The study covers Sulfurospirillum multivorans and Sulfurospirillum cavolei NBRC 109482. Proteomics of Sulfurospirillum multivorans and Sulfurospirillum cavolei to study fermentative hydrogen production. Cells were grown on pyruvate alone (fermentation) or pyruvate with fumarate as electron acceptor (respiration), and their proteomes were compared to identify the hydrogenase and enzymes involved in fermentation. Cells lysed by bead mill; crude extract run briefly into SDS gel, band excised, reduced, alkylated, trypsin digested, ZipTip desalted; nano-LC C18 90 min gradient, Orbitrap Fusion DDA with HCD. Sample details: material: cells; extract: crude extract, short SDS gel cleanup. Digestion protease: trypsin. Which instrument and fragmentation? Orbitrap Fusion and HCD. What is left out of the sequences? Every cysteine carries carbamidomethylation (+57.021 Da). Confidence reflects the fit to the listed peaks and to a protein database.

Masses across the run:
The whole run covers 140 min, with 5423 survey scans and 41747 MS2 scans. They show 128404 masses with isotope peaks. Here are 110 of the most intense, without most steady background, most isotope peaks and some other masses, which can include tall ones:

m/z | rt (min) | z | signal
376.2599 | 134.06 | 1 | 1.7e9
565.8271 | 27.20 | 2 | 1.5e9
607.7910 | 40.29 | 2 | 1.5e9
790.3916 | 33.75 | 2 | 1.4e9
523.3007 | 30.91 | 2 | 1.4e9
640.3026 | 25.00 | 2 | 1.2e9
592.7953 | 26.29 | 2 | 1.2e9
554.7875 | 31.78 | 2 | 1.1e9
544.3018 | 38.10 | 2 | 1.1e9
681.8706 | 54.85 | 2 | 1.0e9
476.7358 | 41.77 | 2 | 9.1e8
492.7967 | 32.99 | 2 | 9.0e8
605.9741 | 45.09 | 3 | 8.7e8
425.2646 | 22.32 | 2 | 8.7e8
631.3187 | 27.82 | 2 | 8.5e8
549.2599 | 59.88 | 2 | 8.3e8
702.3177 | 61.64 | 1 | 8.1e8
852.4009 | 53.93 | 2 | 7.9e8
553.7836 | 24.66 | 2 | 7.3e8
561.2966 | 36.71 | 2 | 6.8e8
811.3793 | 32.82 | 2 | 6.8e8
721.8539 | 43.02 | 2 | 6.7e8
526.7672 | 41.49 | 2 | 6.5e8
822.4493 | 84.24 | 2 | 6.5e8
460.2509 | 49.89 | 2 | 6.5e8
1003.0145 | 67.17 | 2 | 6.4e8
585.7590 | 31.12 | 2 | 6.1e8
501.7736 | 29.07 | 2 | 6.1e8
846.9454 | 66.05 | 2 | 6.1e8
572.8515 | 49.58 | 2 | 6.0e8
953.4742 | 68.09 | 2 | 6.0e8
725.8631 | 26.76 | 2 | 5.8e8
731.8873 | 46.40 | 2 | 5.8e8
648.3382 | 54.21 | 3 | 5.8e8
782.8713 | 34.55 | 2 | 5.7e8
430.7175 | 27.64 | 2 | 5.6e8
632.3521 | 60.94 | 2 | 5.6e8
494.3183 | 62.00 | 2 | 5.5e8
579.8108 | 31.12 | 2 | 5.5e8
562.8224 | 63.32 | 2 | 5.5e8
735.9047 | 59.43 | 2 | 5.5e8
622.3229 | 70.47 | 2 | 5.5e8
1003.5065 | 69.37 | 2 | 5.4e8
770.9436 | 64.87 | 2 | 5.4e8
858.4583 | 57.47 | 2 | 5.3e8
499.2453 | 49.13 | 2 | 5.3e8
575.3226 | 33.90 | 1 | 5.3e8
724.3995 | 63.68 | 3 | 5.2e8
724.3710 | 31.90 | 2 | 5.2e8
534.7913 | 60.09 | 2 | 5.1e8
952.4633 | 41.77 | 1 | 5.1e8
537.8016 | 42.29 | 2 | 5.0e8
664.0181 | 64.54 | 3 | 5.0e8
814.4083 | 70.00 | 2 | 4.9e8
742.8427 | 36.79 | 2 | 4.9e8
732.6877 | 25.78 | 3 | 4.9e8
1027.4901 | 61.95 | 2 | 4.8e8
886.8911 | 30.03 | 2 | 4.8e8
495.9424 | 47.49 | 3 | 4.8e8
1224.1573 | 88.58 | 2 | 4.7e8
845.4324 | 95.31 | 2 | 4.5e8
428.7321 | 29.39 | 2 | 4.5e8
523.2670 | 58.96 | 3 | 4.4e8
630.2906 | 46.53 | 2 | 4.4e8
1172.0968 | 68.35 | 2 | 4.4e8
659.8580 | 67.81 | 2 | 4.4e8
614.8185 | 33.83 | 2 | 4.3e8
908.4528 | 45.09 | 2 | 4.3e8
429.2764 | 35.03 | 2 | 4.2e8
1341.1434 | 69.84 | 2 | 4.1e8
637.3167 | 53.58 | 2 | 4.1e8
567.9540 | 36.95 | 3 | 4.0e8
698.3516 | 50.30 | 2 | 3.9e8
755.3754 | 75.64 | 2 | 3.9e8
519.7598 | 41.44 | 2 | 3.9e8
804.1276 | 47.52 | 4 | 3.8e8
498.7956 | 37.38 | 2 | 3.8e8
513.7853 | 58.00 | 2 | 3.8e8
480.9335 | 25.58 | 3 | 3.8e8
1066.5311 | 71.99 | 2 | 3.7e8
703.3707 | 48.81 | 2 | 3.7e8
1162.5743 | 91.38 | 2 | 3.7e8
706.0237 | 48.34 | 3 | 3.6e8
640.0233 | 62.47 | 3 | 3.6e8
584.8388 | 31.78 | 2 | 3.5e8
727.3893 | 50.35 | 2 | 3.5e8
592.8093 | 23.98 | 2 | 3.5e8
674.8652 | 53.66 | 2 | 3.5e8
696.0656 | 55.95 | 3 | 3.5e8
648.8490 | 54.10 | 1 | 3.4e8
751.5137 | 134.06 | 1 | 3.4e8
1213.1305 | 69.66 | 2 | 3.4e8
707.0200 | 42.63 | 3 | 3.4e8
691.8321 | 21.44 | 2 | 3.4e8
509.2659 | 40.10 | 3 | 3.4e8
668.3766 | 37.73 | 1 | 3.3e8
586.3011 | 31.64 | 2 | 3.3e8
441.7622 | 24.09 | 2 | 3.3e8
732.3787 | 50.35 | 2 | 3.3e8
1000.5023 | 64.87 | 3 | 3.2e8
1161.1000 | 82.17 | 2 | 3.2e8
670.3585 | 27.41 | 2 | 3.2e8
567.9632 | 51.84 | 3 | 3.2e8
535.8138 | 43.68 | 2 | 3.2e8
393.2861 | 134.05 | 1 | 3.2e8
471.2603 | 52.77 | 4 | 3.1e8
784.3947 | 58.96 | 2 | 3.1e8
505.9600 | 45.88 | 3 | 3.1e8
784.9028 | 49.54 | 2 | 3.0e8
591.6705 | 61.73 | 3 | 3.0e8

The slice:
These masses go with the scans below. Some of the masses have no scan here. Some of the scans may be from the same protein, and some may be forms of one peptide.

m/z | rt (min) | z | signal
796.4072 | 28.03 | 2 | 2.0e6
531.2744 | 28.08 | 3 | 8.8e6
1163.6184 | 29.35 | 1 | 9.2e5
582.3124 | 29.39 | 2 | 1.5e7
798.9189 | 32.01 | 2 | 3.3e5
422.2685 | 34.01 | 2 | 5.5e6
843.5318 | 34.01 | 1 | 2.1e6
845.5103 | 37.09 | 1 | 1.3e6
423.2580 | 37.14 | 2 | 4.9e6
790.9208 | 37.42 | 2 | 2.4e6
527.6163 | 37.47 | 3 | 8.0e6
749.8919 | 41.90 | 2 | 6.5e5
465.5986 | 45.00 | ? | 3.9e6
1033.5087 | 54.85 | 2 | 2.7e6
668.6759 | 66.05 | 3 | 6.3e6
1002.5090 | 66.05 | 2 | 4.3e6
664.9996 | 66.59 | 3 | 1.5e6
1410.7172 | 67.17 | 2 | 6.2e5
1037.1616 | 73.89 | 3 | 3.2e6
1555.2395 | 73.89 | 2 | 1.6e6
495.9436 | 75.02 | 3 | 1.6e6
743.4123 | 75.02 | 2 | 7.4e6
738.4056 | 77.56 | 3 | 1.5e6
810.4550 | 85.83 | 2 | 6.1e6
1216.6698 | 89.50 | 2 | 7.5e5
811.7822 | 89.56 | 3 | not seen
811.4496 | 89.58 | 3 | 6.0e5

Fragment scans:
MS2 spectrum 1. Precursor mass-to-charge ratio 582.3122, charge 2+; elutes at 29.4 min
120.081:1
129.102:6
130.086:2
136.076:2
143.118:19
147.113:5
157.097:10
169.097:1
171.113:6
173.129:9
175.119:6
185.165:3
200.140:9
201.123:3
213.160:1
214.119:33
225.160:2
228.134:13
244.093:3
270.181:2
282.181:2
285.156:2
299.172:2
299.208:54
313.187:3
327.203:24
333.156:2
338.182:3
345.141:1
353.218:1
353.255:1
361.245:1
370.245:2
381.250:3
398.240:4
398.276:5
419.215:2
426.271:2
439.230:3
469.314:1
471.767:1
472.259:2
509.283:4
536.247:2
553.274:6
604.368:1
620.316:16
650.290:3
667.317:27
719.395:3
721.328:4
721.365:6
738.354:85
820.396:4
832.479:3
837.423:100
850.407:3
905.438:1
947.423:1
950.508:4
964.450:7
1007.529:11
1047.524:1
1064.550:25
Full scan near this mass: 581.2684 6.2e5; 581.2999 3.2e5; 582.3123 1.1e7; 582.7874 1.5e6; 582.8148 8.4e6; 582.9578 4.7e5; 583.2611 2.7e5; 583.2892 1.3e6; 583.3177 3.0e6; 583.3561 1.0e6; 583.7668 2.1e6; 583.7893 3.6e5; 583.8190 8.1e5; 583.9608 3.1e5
Matches:
- VGGIVANNTYR - firm
What each peak is: 837.42 y7, 738.35 y6, 299.21 a4, 214.12 b3, 667.32 y5, 1064.55 y10, 327.20 b4, 143.12 internal GI-CO, 228.13 internal GGI, 1007.53 y9, 157.10 b2, 175.12 y1, 553.27 y4, 129.10 a2, 171.11 internal GI, 398.28 a5, 820.40 y7-NH3, 398.24 internal IVAN, 950.51 y8, 721.33 y6-NH3, 439.23 y3, 338.18 y2, 650.29 y5-NH3, 185.17 internal IV-CO, 270.18 internal GIV, 419.22 y7²⁺, 285.16 internal VAN, 426.27 b5, 136.08 imm Y, 536.25 y4-NH3, 213.16 internal IV, 1047.52 y10-NH3
Apparently also in the isolation window: SLNETPSNFR (2+, m/z 582.79): 201.12 b2, 620.32 y5, 721.37 y6, 850.41 y7, 964.45 y8

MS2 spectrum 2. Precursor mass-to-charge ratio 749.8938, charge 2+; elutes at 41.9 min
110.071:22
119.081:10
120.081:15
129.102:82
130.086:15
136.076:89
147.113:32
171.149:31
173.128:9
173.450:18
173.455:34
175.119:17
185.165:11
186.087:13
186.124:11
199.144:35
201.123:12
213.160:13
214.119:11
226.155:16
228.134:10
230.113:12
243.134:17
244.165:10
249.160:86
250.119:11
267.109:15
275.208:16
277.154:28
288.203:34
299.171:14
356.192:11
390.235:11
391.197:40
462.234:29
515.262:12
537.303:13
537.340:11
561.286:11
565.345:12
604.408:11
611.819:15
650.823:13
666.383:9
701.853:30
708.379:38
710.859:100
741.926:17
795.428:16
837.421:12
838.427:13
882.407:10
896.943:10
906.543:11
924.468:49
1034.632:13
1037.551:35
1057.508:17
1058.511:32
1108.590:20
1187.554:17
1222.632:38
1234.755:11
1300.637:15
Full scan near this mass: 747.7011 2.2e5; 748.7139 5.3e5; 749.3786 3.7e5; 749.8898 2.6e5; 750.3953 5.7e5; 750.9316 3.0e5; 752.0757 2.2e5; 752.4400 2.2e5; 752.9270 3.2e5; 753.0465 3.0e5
Matches:
- YLNAIEEEYVKK - firm
What each peak is: 136.08 imm Y, 249.16 a2, 129.10 y1-H2O, 924.47 y7, 391.20 b3, 1222.63 y10, 1037.55 y8, 147.11 y1, 462.23 b4, 277.15 b2, 1108.59 y9, 795.43 y6, 275.21 y2, 611.82 y10²⁺, 130.09 y1-NH3, 299.17 internal LNA, 537.34 y4, 666.38 y5

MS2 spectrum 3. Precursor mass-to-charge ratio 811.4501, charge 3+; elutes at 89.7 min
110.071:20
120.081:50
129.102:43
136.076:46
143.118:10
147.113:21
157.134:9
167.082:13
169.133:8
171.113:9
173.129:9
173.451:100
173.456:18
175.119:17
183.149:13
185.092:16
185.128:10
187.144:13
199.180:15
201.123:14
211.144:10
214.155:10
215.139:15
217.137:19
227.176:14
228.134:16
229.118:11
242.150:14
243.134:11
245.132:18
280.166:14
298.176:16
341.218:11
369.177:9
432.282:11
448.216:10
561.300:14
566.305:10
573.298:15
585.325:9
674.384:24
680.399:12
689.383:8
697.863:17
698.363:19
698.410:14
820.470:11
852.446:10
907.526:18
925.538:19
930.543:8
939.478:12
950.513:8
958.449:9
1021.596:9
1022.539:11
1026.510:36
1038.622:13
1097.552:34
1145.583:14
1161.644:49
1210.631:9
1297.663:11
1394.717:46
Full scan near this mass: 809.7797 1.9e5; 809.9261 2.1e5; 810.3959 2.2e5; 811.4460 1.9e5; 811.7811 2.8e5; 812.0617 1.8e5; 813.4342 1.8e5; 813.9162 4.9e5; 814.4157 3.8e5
Matches:
- QILETILNIPSLASSYQESVVK - firm
What each peak is: 1394.72 y13, 136.08 imm Y, 129.10 y1-H2O, 1026.51 y9, 1097.55 y10, 147.11 y1, 698.36 y13²⁺ isotope, 925.54 b8, 907.53 b8-H2O, 697.86 y13²⁺, 298.18 internal IPS, 698.41 b6, 280.17 internal IPS-H2O, 242.15 b2, 1038.62 b9, 939.48 y8, 680.40 b6-H2O, 432.28 y4, 341.22 internal ILN, 1297.66 y12, 852.45 y7, 214.16 a2, 1021.60 b9-NH3, 173.13 y3²⁺, 1210.63 y11, 585.33 b5, 689.38 y6

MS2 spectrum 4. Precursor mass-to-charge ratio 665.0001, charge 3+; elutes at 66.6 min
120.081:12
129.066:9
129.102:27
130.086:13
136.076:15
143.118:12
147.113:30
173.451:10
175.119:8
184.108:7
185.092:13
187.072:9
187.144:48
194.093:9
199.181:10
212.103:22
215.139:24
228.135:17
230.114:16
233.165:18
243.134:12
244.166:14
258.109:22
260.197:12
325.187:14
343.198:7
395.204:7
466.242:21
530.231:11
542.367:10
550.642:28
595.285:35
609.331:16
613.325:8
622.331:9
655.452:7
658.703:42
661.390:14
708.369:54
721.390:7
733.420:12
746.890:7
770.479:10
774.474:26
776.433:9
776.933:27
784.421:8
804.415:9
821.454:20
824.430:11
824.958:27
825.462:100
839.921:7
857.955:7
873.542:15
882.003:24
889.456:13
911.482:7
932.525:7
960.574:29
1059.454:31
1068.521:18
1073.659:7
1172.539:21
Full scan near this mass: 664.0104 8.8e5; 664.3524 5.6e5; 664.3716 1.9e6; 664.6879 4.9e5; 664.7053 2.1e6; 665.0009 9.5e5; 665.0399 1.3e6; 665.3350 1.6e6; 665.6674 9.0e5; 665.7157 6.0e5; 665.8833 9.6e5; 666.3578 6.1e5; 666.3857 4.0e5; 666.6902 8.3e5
Matches:
- ACGDRLEAGELILEAYGR - good
What each peak is: 708.37 y6, 595.29 y5, 1059.45 b10, 258.11 internal EAG, 1172.54 b11, 466.24 y4, 821.45 y7, 136.08 imm Y, 530.23 b10²⁺, 175.12 y1, 395.20 y3

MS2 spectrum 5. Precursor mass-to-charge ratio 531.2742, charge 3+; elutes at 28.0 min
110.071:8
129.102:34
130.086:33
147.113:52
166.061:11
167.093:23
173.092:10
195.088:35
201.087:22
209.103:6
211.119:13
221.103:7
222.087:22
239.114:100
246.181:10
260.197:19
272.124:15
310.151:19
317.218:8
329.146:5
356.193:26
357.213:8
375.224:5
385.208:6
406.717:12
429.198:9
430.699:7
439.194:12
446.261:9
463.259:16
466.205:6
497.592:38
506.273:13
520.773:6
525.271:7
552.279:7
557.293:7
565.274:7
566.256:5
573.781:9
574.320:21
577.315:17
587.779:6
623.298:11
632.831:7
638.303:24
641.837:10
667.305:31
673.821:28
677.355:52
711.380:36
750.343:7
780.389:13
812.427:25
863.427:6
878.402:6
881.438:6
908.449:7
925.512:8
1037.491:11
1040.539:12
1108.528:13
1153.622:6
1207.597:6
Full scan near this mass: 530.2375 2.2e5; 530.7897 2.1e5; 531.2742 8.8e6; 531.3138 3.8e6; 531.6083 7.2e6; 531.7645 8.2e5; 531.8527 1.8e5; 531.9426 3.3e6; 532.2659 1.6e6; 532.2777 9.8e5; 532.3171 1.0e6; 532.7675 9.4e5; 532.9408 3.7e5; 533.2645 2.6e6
Matches:
- THAELDLTHQEAVK - firm
What each peak is: 239.11 b2, 677.36 y12²⁺, 147.11 y1, 497.59 y13³⁺, 711.38 y6, 129.10 y1-H2O, 130.09 y1-NH3, 667.31 b6, 673.82 b12²⁺, 356.19 y6²⁺, 812.43 y7, 638.30 b11²⁺, 201.09 internal AE, 574.32 y5, 310.15 b3, 577.32 y10²⁺, 463.26 y8²⁺, 780.39 b7, 211.12 a2, 1040.54 y9, 439.19 b4, 406.72 y7²⁺, 641.84 y11²⁺, 246.18 y2, 173.09 internal AE-CO, 573.78 b10²⁺, 446.26 y4, 429.20 internal AELD, 317.22 y3, 925.51 y8, 110.07 imm H, 552.28 b5, 221.10 b2-H2O, 565.27 b10-NH3²⁺, 557.29 y5-NH3, 525.27 prec-H2O³⁺, 632.83 y11-H2O²⁺, 1153.62 y10, 466.21 internal HQEA, 520.77 y9²⁺, 863.43 b8-H2O, 881.44 b8, 209.10 internal HA, 329.15 internal QEA

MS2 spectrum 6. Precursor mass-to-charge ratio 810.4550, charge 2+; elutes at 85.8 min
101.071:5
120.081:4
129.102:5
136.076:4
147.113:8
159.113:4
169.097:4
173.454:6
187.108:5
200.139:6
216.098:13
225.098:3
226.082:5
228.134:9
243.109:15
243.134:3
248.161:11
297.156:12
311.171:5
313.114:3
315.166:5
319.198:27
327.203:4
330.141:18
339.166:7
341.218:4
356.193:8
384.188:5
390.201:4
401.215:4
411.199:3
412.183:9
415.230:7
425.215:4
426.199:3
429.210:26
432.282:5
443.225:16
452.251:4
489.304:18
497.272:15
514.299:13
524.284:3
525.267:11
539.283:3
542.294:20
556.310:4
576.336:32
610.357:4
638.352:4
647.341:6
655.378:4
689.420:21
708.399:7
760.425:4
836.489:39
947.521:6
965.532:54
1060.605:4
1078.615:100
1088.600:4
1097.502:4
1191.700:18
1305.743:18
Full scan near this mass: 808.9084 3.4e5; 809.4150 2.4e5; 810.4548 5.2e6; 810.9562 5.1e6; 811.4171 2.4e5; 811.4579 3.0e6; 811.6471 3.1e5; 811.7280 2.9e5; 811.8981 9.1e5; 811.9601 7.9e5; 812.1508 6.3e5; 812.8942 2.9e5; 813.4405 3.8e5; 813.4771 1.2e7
Matches:
- VSQNILEFLSGIATK - firm
What each peak is: 1078.62 y10, 965.53 y9, 836.49 y8, 576.34 y6, 319.20 y3, 429.21 b4, 689.42 y7, 542.29 b5, 1305.74 y12, 1191.70 y11, 330.14 internal SQN, 489.30 y5, 443.23 internal SQNI, 243.11 internal QN, 216.10 internal SQ, 514.30 a5, 297.16 b3-H2O, 525.27 b5-NH3, 248.16 y2, 412.18 b4-NH3, 228.13 internal NI, 147.11 y1, 356.19 internal QNI, 708.40 y13-H2O²⁺, 947.52 y9-H2O, 200.14 internal NI-CO, 315.17 b3, 129.10 y1-H2O, 187.11 b2, 432.28 y4, 101.07 imm Q, 169.10 b2-H2O, 1060.61 y10-H2O, 159.11 a2, 655.38 b6, 120.08 imm F, 401.22 a4, 390.20 internal LEF, 341.22 internal NIL, 638.35 b6-NH3, 524.28 b5-H2O, 411.20 b4-H2O, 243.13 internal LE

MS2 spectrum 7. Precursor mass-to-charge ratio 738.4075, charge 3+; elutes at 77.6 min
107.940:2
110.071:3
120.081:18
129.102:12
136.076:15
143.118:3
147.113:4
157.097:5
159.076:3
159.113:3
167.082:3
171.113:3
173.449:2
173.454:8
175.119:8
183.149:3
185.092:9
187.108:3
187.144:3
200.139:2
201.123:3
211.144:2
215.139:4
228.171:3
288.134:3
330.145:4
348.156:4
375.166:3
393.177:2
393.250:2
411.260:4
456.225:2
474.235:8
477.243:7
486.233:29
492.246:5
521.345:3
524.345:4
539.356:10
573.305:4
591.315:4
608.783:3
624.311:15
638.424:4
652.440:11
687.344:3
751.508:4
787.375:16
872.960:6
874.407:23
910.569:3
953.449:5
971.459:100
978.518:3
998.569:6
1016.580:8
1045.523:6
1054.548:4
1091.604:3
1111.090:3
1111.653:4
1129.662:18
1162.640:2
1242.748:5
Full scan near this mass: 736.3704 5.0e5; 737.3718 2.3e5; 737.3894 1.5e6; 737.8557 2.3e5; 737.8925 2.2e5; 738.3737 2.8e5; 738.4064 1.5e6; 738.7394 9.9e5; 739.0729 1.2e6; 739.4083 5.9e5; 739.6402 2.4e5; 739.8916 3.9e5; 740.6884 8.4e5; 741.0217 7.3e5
Matches:
- ASFSVVKPLSLIPSYFSNTR - firm
What each peak is: 971.46 y8, 486.23 y8²⁺, 874.41 y7, 1129.66 b11, 120.08 imm F, 787.38 y6, 136.08 imm Y, 624.31 y5, 185.09 internal PS, 1016.58 b10, 175.12 y1, 474.24 b5-H2O, 477.24 y4, 998.57 b10-H2O, 1242.75 b12, 157.10 internal PS-CO, 492.25 b5, 953.45 y8-H2O, 591.32 b6, 411.26 internal PLSL, 1111.65 b11-H2O, 348.16 internal PSY, 524.35 internal PLSLI, 573.31 b6-H2O, 330.15 internal PSY-H2O, 167.08 internal PS-H2O, 375.17 b4-H2O, 288.13 b3-H2O, 201.12 internal LS, 159.08 b2, 187.11 internal SV, 183.15 internal PL-CO, 159.11 internal SV-CO, 228.17 internal VK, 393.18 b4, 211.14 internal PL

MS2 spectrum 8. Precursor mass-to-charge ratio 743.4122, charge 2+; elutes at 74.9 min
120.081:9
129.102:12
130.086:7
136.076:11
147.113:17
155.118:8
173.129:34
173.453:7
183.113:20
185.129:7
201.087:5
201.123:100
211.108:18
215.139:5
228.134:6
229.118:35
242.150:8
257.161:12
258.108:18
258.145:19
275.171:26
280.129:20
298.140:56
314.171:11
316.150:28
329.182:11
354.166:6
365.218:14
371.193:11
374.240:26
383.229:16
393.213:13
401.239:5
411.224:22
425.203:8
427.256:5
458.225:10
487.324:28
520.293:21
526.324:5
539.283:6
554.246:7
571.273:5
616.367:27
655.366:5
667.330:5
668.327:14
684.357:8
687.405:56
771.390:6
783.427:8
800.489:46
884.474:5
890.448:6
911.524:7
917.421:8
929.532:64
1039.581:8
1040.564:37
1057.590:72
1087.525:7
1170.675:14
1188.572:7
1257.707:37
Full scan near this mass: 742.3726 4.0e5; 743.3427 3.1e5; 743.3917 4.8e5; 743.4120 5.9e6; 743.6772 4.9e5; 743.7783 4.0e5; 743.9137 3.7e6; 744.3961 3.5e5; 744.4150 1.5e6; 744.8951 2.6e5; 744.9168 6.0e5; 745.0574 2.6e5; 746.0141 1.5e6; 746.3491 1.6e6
Matches:
- EVSIQELAELVQK - firm
What each peak is: 201.12 a2, 1057.59 y9, 929.53 y8, 298.14 b3-H2O, 687.41 y6, 800.49 y7, 1040.56 y9-NH3, 1257.71 y11, 229.12 b2, 487.32 y4, 316.15 b3, 616.37 y5, 275.17 y2, 374.24 y3, 411.22 b4-H2O, 520.29 y9-H2O²⁺, 258.15 y2-NH3, 211.11 b2-H2O, 258.11 internal QE, 147.11 y1, 1170.68 y10, 668.33 b6-H2O, 257.16 y2-H2O, 129.10 y1-H2O, 371.19 internal IQE, 329.18 internal SIQ, 314.17 internal ELA, 458.23 internal SIQE, 242.15 internal IQ, 1039.58 y9-H2O, 185.13 internal LA, 911.52 y8-H2O, 130.09 y1-NH3, 539.28 b5-H2O, 228.13 internal VQ, 201.09 internal AE, 427.26 internal LAEL

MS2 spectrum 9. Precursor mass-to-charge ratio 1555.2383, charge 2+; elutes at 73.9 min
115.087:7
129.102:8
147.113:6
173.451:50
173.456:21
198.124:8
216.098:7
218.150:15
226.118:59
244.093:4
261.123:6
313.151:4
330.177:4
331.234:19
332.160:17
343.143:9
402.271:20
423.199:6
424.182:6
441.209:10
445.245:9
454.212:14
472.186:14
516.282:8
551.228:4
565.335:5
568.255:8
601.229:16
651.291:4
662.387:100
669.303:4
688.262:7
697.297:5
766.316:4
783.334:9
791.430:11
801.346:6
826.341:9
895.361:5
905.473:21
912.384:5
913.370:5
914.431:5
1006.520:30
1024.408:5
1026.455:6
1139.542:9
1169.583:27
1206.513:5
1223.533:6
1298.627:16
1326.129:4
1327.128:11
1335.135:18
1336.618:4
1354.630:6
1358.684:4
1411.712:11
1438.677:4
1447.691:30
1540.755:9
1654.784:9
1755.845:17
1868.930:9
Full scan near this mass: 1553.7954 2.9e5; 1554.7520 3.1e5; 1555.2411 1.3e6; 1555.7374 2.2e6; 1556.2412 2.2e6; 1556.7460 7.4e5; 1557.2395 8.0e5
Matches:
- NTPQPMNEESLLTNELEYTNEPYAIAK - firm
What each peak is: 662.39 y6, 226.12 internal PQ, 1006.52 y9, 1447.69 y25²⁺, 1169.58 y10, 905.47 y8, 402.27 y4, 331.23 y3, 1335.14 y23²⁺, 332.16 internal PYA, 1755.85 y15, 601.23 internal PMNEE, 1298.63 y11, 218.15 y2, 472.19 internal PMNE, 454.21 internal PQPM, 791.43 y7, 1411.71 y12, 441.21 b4, 1868.93 y16, 343.14 internal PMN, 1654.78 y14, 445.25 internal PYAI, 1540.76 y13, 198.12 internal PQ-CO, 516.28 internal PYAIA, 568.26 internal PQPMN, 129.10 y1-H2O, 216.10 b2, 688.26 internal PMNEES, 424.18 b4-NH3, 147.11 y1, 261.12 internal PY, 1223.53 b11-H2O, 423.20 b4-H2O, 1354.63 b12, 1024.41 b9-NH3, 565.34 y5, 895.36 b8-NH3, 912.38 b8, 697.30 internal PQPMNE, 1326.13 y23-H2O²⁺, 669.30 b6, 1336.62 b12-H2O, 651.29 b6-H2O, 244.09 internal NE, 766.32 b7-NH3, 313.15 b3

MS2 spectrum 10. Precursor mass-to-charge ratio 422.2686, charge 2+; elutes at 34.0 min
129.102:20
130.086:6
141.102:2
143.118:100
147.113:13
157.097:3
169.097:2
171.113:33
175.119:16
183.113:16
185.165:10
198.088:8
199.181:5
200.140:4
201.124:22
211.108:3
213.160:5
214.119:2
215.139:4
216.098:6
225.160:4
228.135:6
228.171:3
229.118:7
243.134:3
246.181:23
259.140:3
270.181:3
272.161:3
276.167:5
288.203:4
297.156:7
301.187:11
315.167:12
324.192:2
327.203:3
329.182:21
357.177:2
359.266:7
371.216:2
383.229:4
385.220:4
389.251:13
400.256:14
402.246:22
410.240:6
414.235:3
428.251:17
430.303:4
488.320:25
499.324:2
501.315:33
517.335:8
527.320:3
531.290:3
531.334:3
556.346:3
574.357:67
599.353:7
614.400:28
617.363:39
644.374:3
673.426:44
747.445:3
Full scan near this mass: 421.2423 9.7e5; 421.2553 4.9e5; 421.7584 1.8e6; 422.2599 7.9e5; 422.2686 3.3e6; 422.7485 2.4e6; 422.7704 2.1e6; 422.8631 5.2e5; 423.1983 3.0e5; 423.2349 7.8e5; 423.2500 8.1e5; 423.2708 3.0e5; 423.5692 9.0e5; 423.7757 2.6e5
Matches:
- GLVGSAIVK - firm
What each peak is: 143.12 a2, 574.36 y6, 673.43 y7, 171.11 b2, 246.18 y2, 329.18 internal GSAI, 129.10 y1-H2O, 147.11 y1, 315.17 internal VGSA, 185.17 internal LV-CO, 517.34 y5, 198.09 internal GSA-H2O, 359.27 y3, 130.09 y1-NH3, 216.10 internal GSA, 213.16 internal LV, 430.30 y4, 157.10 internal VG, 556.35 y6-H2O, 272.16 internal SAI, 327.20 b4, 228.17 y2-H2O, 270.18 b3, 414.24 b5, 499.32 y5-H2O
Apparently also in the isolation window: GGIEVLTR (2+, m/z 422.75): 175.12 y1, 228.14 b3, 276.17 y2, 357.18 b4, 389.25 y3, 488.32 y4, 617.36 y5

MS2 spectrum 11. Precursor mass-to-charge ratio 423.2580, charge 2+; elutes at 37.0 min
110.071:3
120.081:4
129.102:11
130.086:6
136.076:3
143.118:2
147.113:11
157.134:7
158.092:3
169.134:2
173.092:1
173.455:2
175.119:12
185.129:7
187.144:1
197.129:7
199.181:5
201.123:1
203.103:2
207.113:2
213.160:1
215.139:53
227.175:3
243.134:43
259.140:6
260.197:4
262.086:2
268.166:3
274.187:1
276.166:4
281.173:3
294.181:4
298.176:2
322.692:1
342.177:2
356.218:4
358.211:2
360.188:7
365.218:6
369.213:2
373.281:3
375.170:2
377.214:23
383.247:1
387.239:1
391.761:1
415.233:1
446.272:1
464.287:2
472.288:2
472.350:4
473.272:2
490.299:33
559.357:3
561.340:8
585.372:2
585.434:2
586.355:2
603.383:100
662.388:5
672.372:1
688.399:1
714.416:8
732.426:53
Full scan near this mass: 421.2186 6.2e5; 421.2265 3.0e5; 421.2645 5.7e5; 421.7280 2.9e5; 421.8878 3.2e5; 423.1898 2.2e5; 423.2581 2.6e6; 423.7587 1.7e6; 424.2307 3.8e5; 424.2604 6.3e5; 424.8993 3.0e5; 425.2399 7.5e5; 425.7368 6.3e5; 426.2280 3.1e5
Matches:
- IELLTTR - firm
What each peak is: 603.38 y5, 732.43 y6, 215.14 a2, 243.13 b2, 490.30 y4, 377.21 y3, 175.12 y1, 714.42 y6-H2O, 360.19 y3-NH3, 259.14 y2-NH3, 199.18 internal LL-CO, 356.22 b3, 276.17 y2, 227.18 internal LL, 158.09 y1-NH3, 472.29 y4-H2O, 203.10 internal TT, 585.37 y5-H2O, 586.36 y5-NH3, 473.27 y4-NH3

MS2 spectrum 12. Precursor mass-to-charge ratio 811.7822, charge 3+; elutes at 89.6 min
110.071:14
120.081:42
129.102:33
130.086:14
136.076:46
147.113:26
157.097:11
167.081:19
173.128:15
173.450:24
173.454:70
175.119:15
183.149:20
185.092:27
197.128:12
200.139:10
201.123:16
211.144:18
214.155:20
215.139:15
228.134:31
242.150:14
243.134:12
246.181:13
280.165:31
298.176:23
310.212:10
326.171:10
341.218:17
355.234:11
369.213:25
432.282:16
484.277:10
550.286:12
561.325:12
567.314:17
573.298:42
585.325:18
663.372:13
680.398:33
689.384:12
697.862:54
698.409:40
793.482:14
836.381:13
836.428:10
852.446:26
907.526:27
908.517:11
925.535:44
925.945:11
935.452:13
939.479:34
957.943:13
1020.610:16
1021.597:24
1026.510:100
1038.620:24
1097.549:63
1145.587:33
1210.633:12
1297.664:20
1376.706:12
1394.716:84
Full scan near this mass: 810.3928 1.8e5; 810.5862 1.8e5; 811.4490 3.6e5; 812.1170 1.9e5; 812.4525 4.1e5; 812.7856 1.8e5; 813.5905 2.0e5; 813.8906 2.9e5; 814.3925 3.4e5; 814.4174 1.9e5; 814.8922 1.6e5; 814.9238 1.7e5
Matches:
- QILETILNIPSLASSYQESVVK at M+1 - firm
What each peak is: 1026.51 y9, 1394.72 y13, 1097.55 y10, 697.86 y13²⁺, 136.08 imm Y, 925.54 b8, 698.41 b6, 939.48 y8, 129.10 y1-H2O, 680.40 b6-H2O, 228.13 internal LN, 280.17 internal IPS-H2O, 907.53 b8-H2O, 185.09 internal PS, 147.11 y1, 852.45 y7, 369.21 internal PSLA, 1038.62 b9, 1021.60 b9-NH3, 298.18 internal IPS, 1297.66 y12, 183.15 internal IP-CO, 214.16 a2, 167.08 internal PS-H2O, 211.14 internal IP, 585.33 b5, 567.31 b5-H2O, 341.22 internal ILN, 1020.61 b9-H2O, 201.12 internal SL, 432.28 y4, 215.14 internal TI, 173.13 y3²⁺, 130.09 y1-NH3, 793.48 b7-H2O, 242.15 b2, 246.18 y2, 197.13 internal TI-H2O, 243.13 internal LE, 689.38 y6, 1210.63 y11, 1376.71 y13-H2O, 561.33 y5, 355.23 b3, 908.52 b8-NH3, 157.10 internal PS-CO, 200.14 internal LN-CO, 484.28 b4

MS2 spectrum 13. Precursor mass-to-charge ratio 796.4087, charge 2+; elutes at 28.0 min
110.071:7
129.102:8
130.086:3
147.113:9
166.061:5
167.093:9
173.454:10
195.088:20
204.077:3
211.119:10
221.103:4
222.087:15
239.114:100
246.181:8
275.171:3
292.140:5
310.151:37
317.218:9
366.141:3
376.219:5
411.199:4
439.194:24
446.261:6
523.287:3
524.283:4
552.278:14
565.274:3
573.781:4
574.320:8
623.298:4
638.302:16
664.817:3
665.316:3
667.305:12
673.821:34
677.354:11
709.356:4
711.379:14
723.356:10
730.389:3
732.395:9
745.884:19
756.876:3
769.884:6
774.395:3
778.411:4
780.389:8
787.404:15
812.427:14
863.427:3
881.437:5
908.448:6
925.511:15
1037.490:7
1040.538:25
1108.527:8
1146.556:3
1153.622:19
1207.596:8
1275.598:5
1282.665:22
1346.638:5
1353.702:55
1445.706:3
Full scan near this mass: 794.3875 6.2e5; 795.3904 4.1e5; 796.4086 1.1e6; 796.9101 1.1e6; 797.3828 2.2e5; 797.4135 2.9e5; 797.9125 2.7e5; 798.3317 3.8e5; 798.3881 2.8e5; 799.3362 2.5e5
Same neutral mass as scan 5, in a different charge state and at about the same time. Shared peaks include that scan's y4, y5, y6, y7, y8, y9, y10 and y12²⁺.
Matches:
- THAELDLTHQEAVK - firm
What each peak is: 239.11 b2, 1353.70 y12, 310.15 b3, 673.82 b12²⁺, 1040.54 y9, 439.19 b4, 1282.67 y11, 745.88 y13²⁺, 1153.62 y10, 638.30 b11²⁺, 925.51 y8, 787.40 prec-H2O²⁺, 711.38 y6, 812.43 y7, 552.28 b5, 667.31 b6, 677.35 y12²⁺, 723.36 b13²⁺, 211.12 a2, 317.22 y3, 147.11 y1, 780.39 b7, 574.32 y5, 129.10 y1-H2O, 246.18 y2, 110.07 imm H, 446.26 y4, 881.44 b8, 1275.60 b11, 1346.64 b12, 292.14 b3-H2O, 573.78 b10²⁺, 411.20 a4, 221.10 b2-H2O, 524.28 a5, 1146.56 b10, 130.09 y1-NH3, 863.43 b8-H2O, 1445.71 b13, 665.32 b12-H2O²⁺ isotope, 664.82 b12-H2O²⁺

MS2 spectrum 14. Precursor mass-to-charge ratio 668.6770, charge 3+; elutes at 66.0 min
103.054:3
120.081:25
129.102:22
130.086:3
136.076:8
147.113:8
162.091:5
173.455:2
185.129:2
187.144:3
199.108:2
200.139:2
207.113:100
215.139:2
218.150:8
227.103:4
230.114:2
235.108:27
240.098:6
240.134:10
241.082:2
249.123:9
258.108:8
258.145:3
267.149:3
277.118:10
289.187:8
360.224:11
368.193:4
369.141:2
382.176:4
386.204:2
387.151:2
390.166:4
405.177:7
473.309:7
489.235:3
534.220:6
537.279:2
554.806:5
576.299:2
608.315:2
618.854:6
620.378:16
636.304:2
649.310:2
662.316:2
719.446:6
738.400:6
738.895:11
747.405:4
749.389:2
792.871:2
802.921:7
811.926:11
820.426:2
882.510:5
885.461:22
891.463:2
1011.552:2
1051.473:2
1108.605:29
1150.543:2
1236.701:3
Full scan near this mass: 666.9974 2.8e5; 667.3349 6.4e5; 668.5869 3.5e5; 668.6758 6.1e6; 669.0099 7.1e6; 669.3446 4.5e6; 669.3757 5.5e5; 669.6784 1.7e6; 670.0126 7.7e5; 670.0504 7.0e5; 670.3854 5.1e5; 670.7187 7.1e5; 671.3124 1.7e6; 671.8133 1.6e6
Matches:
- SFFEQEKPEYVFLAAAK - firm
What each peak is: 207.11 a2, 1108.61 y10, 235.11 b2, 120.08 imm F, 885.46 y15²⁺, 129.10 y1-H2O, 620.38 y6, 738.90 y13-NH3²⁺, 360.22 y4, 811.93 y14²⁺, 240.13 internal EK-H2O, 277.12 internal FE, 249.12 internal FE-CO, 218.15 y2, 147.11 y1, 136.08 imm Y, 258.11 internal EQ, 289.19 y3, 473.31 y5, 802.92 y14-H2O²⁺, 405.18 internal FEQ, 240.10 internal EQ-H2O, 534.22 internal FEQE, 738.40 y13-H2O²⁺, 719.45 y7, 618.85 y11²⁺, 554.81 y10²⁺, 882.51 y8, 747.41 y13²⁺, 382.18 b3, 368.19 internal QEK-H2O, 227.10 internal PE, 390.17 internal PEY, 130.09 y1-NH3, 1236.70 y11, 258.15 internal EK, 489.24 internal PEYV, 1011.55 y9, 386.20 internal QEK, 749.39 internal PEYVFL, 636.30 internal PEYVF, 185.13 internal LA, 199.11 internal PE-CO, 387.15 internal EQE, 200.14 y2-H2O, 369.14 internal EQE-H2O, 230.11 internal EQ-CO

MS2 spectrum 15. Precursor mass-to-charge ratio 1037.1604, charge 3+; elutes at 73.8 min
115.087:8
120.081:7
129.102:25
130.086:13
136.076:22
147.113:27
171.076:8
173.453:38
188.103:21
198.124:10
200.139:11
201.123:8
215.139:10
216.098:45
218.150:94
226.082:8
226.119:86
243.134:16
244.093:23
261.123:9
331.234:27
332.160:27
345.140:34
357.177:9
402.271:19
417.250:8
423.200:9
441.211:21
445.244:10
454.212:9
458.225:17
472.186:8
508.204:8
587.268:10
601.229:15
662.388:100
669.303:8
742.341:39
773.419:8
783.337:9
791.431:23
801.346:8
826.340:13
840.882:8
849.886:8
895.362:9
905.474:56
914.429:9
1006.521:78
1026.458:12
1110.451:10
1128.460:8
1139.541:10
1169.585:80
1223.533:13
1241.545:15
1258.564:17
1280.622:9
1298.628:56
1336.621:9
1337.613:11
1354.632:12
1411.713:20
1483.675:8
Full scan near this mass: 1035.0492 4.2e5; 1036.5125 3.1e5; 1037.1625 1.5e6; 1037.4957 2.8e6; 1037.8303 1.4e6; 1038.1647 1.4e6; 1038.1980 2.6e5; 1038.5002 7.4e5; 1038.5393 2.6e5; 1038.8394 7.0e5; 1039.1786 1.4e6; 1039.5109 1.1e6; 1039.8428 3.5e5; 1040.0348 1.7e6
Same neutral mass as scan 9, at another charge and at about the same time. The peaks in common include that scan's y4, y6, y7, y8, y9, y10, y11 and y12.
Matches:
- NTPQPMNEESLLTNELEYTNEPYAIAK - firm
What each peak is: 662.39 y6, 218.15 y2, 226.12 internal PQ, 1169.59 y10, 1006.52 y9, 905.47 y8, 1298.63 y11, 216.10 b2, 345.14 internal TNE, 147.11 y1, 331.23 y3, 332.16 internal PYA, 129.10 y1-H2O, 791.43 y7, 244.09 internal NE, 136.08 imm Y, 441.21 b4, 188.10 a2, 1411.71 y12, 402.27 y4, 458.23 internal LTNE, 243.13 internal EL, 1241.55 b11, 601.23 internal PMNEE, 1223.53 b11-H2O, 130.09 y1-NH3, 1354.63 b12, 200.14 y2-H2O, 1337.61 b12-NH3, 198.12 internal PQ-CO, 1110.45 b10-H2O, 445.24 internal PYAI, 215.14 internal LT, 357.18 internal NEL, 454.21 internal PQPM, 895.36 b8-NH3, 1336.62 b12-H2O, 261.12 internal PY, 423.20 b4-H2O, 1280.62 y11-H2O, 201.12 y2-NH3, 508.20 internal EYTN, 669.30 b6, 1128.46 b10, 226.08 internal NE-H2O, 472.19 internal PMNE, 773.42 y7-H2O

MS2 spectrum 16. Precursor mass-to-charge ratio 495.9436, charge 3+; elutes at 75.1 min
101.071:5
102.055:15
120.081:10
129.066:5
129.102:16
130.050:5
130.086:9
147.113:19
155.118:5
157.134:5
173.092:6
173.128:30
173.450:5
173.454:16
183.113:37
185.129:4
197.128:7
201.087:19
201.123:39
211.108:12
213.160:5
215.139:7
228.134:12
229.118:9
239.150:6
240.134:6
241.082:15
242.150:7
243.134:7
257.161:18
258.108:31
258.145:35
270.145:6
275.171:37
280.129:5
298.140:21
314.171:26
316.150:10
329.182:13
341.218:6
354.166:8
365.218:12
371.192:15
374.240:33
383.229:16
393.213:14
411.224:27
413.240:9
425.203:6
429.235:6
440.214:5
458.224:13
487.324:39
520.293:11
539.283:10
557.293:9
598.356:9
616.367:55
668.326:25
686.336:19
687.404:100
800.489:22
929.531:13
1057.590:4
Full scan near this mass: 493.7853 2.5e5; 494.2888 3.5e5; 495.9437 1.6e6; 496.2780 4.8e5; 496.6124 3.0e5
Same neutral mass as scan 8, in a different charge state and at about the same time. Recurring here: that scan's y2, y3, y4, y5, y6, y7, y8 and y9.
Matches:
- EVSIQELAELVQK - firm
What each peak is: 687.40 y6, 616.37 y5, 201.12 a2, 487.32 y4, 275.17 y2, 258.15 y2-NH3, 374.24 y3, 258.11 internal QE, 411.22 b4-H2O, 314.17 internal ELA, 668.33 b6-H2O, 800.49 y7, 298.14 b3-H2O, 686.34 b6, 201.09 internal AE, 147.11 y1, 257.16 y2-H2O, 129.10 y1-H2O, 102.06 a1, 371.19 internal IQE, 929.53 y8, 329.18 internal SIQ, 458.22 internal SIQE, 211.11 b2-H2O, 228.13 internal VQ, 520.29 y9-H2O²⁺, 539.28 b5-H2O, 316.15 b3, 598.36 y5-H2O, 557.29 b5, 413.24 internal AELV, 130.09 y1-NH3, 229.12 b2, 243.13 internal EL, 242.15 internal IQ, 215.14 internal EL-CO, 173.09 internal AE-CO, 429.24 b4, 341.22 internal LVQ, 101.07 imm Q, 213.16 internal LV, 157.13 internal LA-CO, 185.13 internal LA, 1057.59 y9

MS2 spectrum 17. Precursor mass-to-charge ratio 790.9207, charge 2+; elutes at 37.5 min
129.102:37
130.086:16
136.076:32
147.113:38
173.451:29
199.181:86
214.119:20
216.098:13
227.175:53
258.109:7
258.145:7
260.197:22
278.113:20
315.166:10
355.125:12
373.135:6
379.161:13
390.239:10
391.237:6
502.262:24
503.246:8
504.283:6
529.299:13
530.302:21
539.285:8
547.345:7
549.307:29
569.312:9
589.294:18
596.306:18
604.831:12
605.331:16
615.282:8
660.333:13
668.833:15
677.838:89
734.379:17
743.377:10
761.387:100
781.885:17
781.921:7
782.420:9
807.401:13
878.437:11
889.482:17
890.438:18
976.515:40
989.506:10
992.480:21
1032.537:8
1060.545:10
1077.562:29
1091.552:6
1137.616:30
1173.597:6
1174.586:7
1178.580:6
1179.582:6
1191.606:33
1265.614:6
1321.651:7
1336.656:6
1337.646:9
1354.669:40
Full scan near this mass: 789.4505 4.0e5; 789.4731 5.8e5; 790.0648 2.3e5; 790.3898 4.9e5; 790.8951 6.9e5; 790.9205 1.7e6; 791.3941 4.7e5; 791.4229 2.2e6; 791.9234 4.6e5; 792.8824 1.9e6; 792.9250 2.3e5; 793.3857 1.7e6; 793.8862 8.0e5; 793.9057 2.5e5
Matches:
- LIYNTSKPDGTMLK - firm
What each peak is: 761.39 y7, 677.84 y12²⁺, 199.18 a2, 227.18 b2, 976.52 y9, 1354.67 y12, 147.11 y1, 129.10 y1-H2O, 1191.61 y11, 136.08 imm Y, 1077.56 y10, 549.31 y5, 260.20 y2, 278.11 internal YN, 596.31 y11²⁺, 889.48 y8, 734.38 y13²⁺, 605.33 b5, 130.09 y1-NH3, 668.83 y12-H2O²⁺, 379.16 internal YNT, 216.10 internal NT, 743.38 y7-H2O, 390.24 b3, 1060.55 y10-NH3, 782.42 prec-H2O²⁺ isotope, 1337.65 y12-NH3, 539.29 y10²⁺, 615.28 internal PDGTML, 1032.54 b9, 781.92 prec-H2O²⁺, 1321.65 b12, 1174.59 y11-NH3, 504.28 b4, 391.24 y3, 1336.66 y12-H2O
Apparently also in the isolation window: VNTSSVNAFASPNSGK (2+, m/z 790.39): 214.12 b2, 315.17 b3, 502.26 y5, 589.29 y6, 660.33 y7, 807.40 y8, 878.44 y9, 992.48 y10, 1091.55 y11, 1178.58 y12, 1265.61 y13

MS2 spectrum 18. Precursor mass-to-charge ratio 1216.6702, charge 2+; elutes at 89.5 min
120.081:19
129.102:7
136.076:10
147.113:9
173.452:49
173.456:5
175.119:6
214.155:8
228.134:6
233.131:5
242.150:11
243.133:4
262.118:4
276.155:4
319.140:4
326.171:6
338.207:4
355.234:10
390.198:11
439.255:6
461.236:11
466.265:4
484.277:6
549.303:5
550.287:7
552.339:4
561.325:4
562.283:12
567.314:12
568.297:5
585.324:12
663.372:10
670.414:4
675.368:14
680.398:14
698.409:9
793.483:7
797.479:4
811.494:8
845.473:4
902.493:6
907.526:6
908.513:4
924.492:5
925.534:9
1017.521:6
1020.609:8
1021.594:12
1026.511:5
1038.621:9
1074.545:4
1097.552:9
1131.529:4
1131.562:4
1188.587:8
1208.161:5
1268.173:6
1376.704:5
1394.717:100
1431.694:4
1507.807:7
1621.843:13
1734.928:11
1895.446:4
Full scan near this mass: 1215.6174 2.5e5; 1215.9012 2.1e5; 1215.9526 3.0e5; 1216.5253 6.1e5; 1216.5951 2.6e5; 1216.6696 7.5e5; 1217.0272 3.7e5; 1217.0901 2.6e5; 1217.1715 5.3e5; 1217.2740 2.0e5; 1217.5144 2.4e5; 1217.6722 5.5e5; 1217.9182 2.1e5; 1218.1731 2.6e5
The same neutral mass as scan 3, in a different charge state and at about the same time. Recurring here: that scan's b5, b6, b8, b9, y1, y9, y10 and y13.
Matches:
- QILETILNIPSLASSYQESVVK - firm
What each peak is: 1394.72 y13, 680.40 b6-H2O, 1621.84 y15, 567.31 b5-H2O, 585.32 b5, 1021.59 b9-NH3, 242.15 b2, 1734.93 y16, 136.08 imm Y, 355.23 b3, 925.53 b8, 1038.62 b9, 698.41 b6, 147.11 y1, 1097.55 y10, 214.16 a2, 1020.61 b9-H2O, 811.49 b7, 1507.81 y14, 793.48 b7-H2O, 129.10 y1-H2O, 907.53 b8-H2O, 484.28 b4, 228.13 internal LN, 1208.16 prec-NH3²⁺, 1026.51 y9, 1376.70 y13-H2O, 568.30 b5-NH3, 243.13 internal LE, 338.21 b3-NH3, 466.27 b4-H2O, 908.51 b8-NH3, 670.41 a6, 561.33 y5

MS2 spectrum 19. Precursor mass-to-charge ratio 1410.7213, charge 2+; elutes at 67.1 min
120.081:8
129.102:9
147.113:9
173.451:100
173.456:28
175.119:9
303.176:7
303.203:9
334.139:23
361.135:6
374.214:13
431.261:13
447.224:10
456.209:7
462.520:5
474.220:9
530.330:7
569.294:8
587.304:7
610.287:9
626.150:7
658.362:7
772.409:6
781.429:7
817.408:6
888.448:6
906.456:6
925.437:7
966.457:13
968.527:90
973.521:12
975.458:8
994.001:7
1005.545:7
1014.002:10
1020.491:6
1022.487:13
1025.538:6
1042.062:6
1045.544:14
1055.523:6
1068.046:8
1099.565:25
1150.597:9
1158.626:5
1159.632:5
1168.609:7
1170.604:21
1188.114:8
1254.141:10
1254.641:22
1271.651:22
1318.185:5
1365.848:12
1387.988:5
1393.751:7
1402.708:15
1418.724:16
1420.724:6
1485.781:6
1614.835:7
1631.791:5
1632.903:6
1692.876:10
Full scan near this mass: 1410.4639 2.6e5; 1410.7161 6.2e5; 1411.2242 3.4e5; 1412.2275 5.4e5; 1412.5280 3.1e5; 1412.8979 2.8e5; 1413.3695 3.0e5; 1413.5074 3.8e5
Matches:
- ADFIYENLQIQNNVIHQSYVQGVK - good
What each peak is: 334.14 b3, 1045.54 y9, 431.26 y4, 966.46 b8, 447.22 b4, 147.11 y1, 303.20 y3, 610.29 b5, 129.10 y1-H2O, 120.08 imm F, 530.33 y5, 1485.78 y13, 1055.52 b18-H2O²⁺, 1158.63 y10, 1159.63 y10 isotope

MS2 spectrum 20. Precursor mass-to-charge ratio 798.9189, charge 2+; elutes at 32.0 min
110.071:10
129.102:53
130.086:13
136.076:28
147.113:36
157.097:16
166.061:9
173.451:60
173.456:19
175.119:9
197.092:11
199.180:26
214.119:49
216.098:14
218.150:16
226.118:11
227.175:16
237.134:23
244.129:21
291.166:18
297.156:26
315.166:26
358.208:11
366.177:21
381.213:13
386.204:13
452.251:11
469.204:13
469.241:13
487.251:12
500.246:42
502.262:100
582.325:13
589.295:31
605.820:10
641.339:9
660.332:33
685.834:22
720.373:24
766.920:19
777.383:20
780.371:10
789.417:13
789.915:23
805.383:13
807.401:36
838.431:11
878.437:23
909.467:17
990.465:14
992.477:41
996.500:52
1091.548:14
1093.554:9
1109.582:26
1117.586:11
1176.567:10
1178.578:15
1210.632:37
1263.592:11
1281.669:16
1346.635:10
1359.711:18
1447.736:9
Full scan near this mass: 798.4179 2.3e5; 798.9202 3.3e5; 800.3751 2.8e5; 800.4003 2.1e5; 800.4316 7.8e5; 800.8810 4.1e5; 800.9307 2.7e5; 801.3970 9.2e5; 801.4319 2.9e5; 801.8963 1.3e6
Matches:
- GVSAATISAKEEAYAK at M+1 - good
What each peak is: 129.10 a2, 996.50 y9, 1210.63 y11, 147.11 y1, 136.08 imm Y, 315.17 b4, 297.16 b4-H2O, 1109.58 y10, 720.37 y14²⁺, 789.92 prec-H2O²⁺ isotope, 244.13 b3, 909.47 y8, 157.10 b2, 218.15 y2, 1281.67 y12, 130.09 y1-NH3, 789.42 prec-H2O²⁺, 381.21 y3, 582.33 b7-H2O, 469.24 b6-H2O, 386.20 b5, 487.25 b6, 226.12 b3-H2O, 358.21 a5, 838.43 y7, 452.25 y4, 605.82 y11²⁺, 641.34 y12²⁺

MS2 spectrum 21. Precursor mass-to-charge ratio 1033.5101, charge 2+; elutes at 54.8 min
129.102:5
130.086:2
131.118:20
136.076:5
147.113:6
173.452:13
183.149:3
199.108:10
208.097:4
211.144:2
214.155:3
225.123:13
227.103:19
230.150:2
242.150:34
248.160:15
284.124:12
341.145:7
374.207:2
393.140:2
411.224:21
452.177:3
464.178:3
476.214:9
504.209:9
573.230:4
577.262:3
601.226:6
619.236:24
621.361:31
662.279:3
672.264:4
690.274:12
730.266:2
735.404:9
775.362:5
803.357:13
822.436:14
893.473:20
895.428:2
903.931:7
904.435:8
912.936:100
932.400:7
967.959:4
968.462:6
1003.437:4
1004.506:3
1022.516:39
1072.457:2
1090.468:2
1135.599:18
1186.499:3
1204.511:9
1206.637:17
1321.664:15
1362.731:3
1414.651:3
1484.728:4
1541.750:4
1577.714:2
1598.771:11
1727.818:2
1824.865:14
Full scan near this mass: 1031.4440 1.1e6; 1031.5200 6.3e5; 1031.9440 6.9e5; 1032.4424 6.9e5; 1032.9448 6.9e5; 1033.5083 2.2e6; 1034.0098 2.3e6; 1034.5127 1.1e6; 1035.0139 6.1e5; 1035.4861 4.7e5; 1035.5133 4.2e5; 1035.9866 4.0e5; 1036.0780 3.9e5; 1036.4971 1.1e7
Matches:
- LQPEGGYDAIEASNPIYTK - firm
What each peak is: 912.94 y17²⁺, 1022.52 y9, 242.15 b2, 621.36 y5, 619.24 internal PEGGYD, 411.22 y3, 893.47 y8, 227.10 internal PE, 1135.60 y10, 1206.64 y11, 248.16 y2, 1321.66 y12, 822.44 y7, 1824.87 y17, 225.12 b2-NH3, 284.12 internal PEG, 1598.77 y15, 199.11 internal PE-CO, 504.21 internal PEGGY, 735.40 y6, 904.44 y17-H2O²⁺ isotope, 903.93 y17-H2O²⁺, 341.15 internal PEGG, 147.11 y1, 968.46 y18-H2O²⁺ isotope, 129.10 y1-H2O, 136.08 imm Y, 1484.73 y13, 967.96 y18-H2O²⁺, 1541.75 y14, 183.15 internal PI-CO, 1004.51 y9-H2O, 214.16 a2, 374.21 internal PIY, 1727.82 y16, 230.15 y2-H2O, 130.09 y1-NH3, 393.14 internal GGYD, 211.14 internal PI

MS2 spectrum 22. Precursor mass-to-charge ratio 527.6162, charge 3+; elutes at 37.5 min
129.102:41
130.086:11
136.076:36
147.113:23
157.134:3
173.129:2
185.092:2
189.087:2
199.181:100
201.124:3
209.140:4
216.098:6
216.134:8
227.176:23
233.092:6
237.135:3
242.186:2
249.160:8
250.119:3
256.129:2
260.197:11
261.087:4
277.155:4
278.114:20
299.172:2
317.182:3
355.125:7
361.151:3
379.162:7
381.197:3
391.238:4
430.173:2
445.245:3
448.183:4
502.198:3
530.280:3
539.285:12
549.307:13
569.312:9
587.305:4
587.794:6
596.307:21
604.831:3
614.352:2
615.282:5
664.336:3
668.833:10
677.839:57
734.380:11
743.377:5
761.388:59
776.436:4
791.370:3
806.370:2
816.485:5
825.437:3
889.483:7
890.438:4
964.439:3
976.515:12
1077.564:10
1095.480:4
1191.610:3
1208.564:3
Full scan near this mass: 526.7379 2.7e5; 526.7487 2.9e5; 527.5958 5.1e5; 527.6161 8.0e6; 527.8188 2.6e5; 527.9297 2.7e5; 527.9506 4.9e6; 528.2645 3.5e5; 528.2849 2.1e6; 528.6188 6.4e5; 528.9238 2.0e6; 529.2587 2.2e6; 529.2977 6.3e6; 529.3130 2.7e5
The same neutral mass as scan 17, in a different charge state and at about the same time. The peaks in common include that scan's y8, y9, y10, y10²⁺, y11, y11²⁺, y12²⁺ and y13²⁺.
Matches:
- LIYNTSKPDGTMLK - firm
What each peak is: 199.18 a2, 761.39 y7, 677.84 y12²⁺, 129.10 y1-H2O, 136.08 imm Y, 147.11 y1, 227.18 b2, 596.31 y11²⁺, 278.11 internal YN, 549.31 y5, 539.29 y10²⁺, 976.52 y9, 260.20 y2, 130.09 y1-NH3, 734.38 y13²⁺, 668.83 y12-H2O²⁺, 1077.56 y10, 216.13 internal SK, 249.16 internal IY-CO, 889.48 y8, 379.16 internal YNT, 216.10 internal NT, 587.79 y11-NH3²⁺, 743.38 y7-H2O, 615.28 internal PDGTML, 587.31 y11-H2O²⁺, 391.24 y3, 277.16 internal IY, 250.12 internal YN-CO, 445.25 y8²⁺, 664.34 y6, 361.15 internal YNT-H2O, 530.28 y10-H2O²⁺, 1191.61 y11, 381.20 y7²⁺, 502.20 internal PDGTM, 317.18 internal TSK, 189.09 internal TS, 299.17 internal TSK-H2O, 242.19 y2-H2O

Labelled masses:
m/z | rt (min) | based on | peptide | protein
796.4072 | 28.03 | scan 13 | THAELDLTHQEAVK | fcl
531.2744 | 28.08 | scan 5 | THAELDLTHQEAVK | fcl
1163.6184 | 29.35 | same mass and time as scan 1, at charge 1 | VGGIVANNTYR | fcl
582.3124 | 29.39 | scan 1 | VGGIVANNTYR | fcl
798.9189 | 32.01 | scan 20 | GVSAATISAKEEAYAK at M+1 | Small conductance mechanosensitive ion channel (MscS) family protein (A0AA86AKJ7)
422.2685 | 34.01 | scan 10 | GLVGSAIVK | fcl
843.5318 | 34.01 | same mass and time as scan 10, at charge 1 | GLVGSAIVK | fcl
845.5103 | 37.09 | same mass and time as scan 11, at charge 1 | IELLTTR | Putative pyrophosphorylase ModD (A0AA86AMV5)
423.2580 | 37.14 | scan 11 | IELLTTR | Putative pyrophosphorylase ModD (A0AA86AMV5)
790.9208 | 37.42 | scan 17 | LIYNTSKPDGTMLK | fcl
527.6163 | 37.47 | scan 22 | LIYNTSKPDGTMLK | fcl
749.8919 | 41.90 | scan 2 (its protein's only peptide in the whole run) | YLNAIEEEYVKK | Lysozyme inhibitor LprI-like N-terminal domain-containing protein (A0AA86AJ80) (rests on one peptide)
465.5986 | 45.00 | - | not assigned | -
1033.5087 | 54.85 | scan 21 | LQPEGGYDAIEASNPIYTK | Pyridoxamine 5'-phosphate oxidase (A0AA86AKT5)
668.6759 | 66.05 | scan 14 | SFFEQEKPEYVFLAAAK | fcl
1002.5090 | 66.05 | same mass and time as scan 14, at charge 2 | SFFEQEKPEYVFLAAAK | fcl
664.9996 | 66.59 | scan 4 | ACGDRLEAGELILEAYGR | Putative pyrophosphorylase ModD (A0AA86AMV5)
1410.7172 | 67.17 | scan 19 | ADFIYENLQIQNNVIHQSYVQGVK | fcl
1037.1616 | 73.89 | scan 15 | NTPQPMNEESLLTNELEYTNEPYAIAK | fcl
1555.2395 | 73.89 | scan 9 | NTPQPMNEESLLTNELEYTNEPYAIAK | fcl
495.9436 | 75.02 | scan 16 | EVSIQELAELVQK | fcl
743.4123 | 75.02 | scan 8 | EVSIQELAELVQK | fcl
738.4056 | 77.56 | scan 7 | ASFSVVKPLSLIPSYFSNTR | Pyridoxamine 5'-phosphate oxidase (A0AA86AKT5)
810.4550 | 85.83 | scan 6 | VSQNILEFLSGIATK | Putative pyrophosphorylase ModD (A0AA86AMV5)
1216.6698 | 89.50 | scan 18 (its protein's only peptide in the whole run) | QILETILNIPSLASSYQESVVK | MOSC domain-containing protein (A0AA86AKI1) (rests on one peptide)
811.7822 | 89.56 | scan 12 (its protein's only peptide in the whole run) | QILETILNIPSLASSYQESVVK at M+1 | MOSC domain-containing protein (A0AA86AKI1) (rests on one peptide)
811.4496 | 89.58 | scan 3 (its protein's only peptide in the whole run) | QILETILNIPSLASSYQESVVK | MOSC domain-containing protein (A0AA86AKI1) (rests on one peptide)

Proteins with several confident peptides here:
- Scans 1, 5, 8, 9, 10, 13, 14, 15, 16, 17, 19 and 22: 8 peptides of GDP-L-fucose synthase (fcl, A0AA86E0G9). These scans cover residues 14-22, 36-101, 115-141, 253-265 and 273-286 of its 322 residues.
- Scans 4, 6 and 11: 3 peptides of Putative pyrophosphorylase ModD (SMUL_2410, A0AA86AMV5). These scans cover residues 59-76, 86-100 and 115-121 of its 272 residues.
- Scans 7 and 21: 2 peptides of Pyridoxamine 5'-phosphate oxidase (SMUL_1270, A0AA86AKT5). These scans cover residues 68-87 and 125-143 of its 199 residues.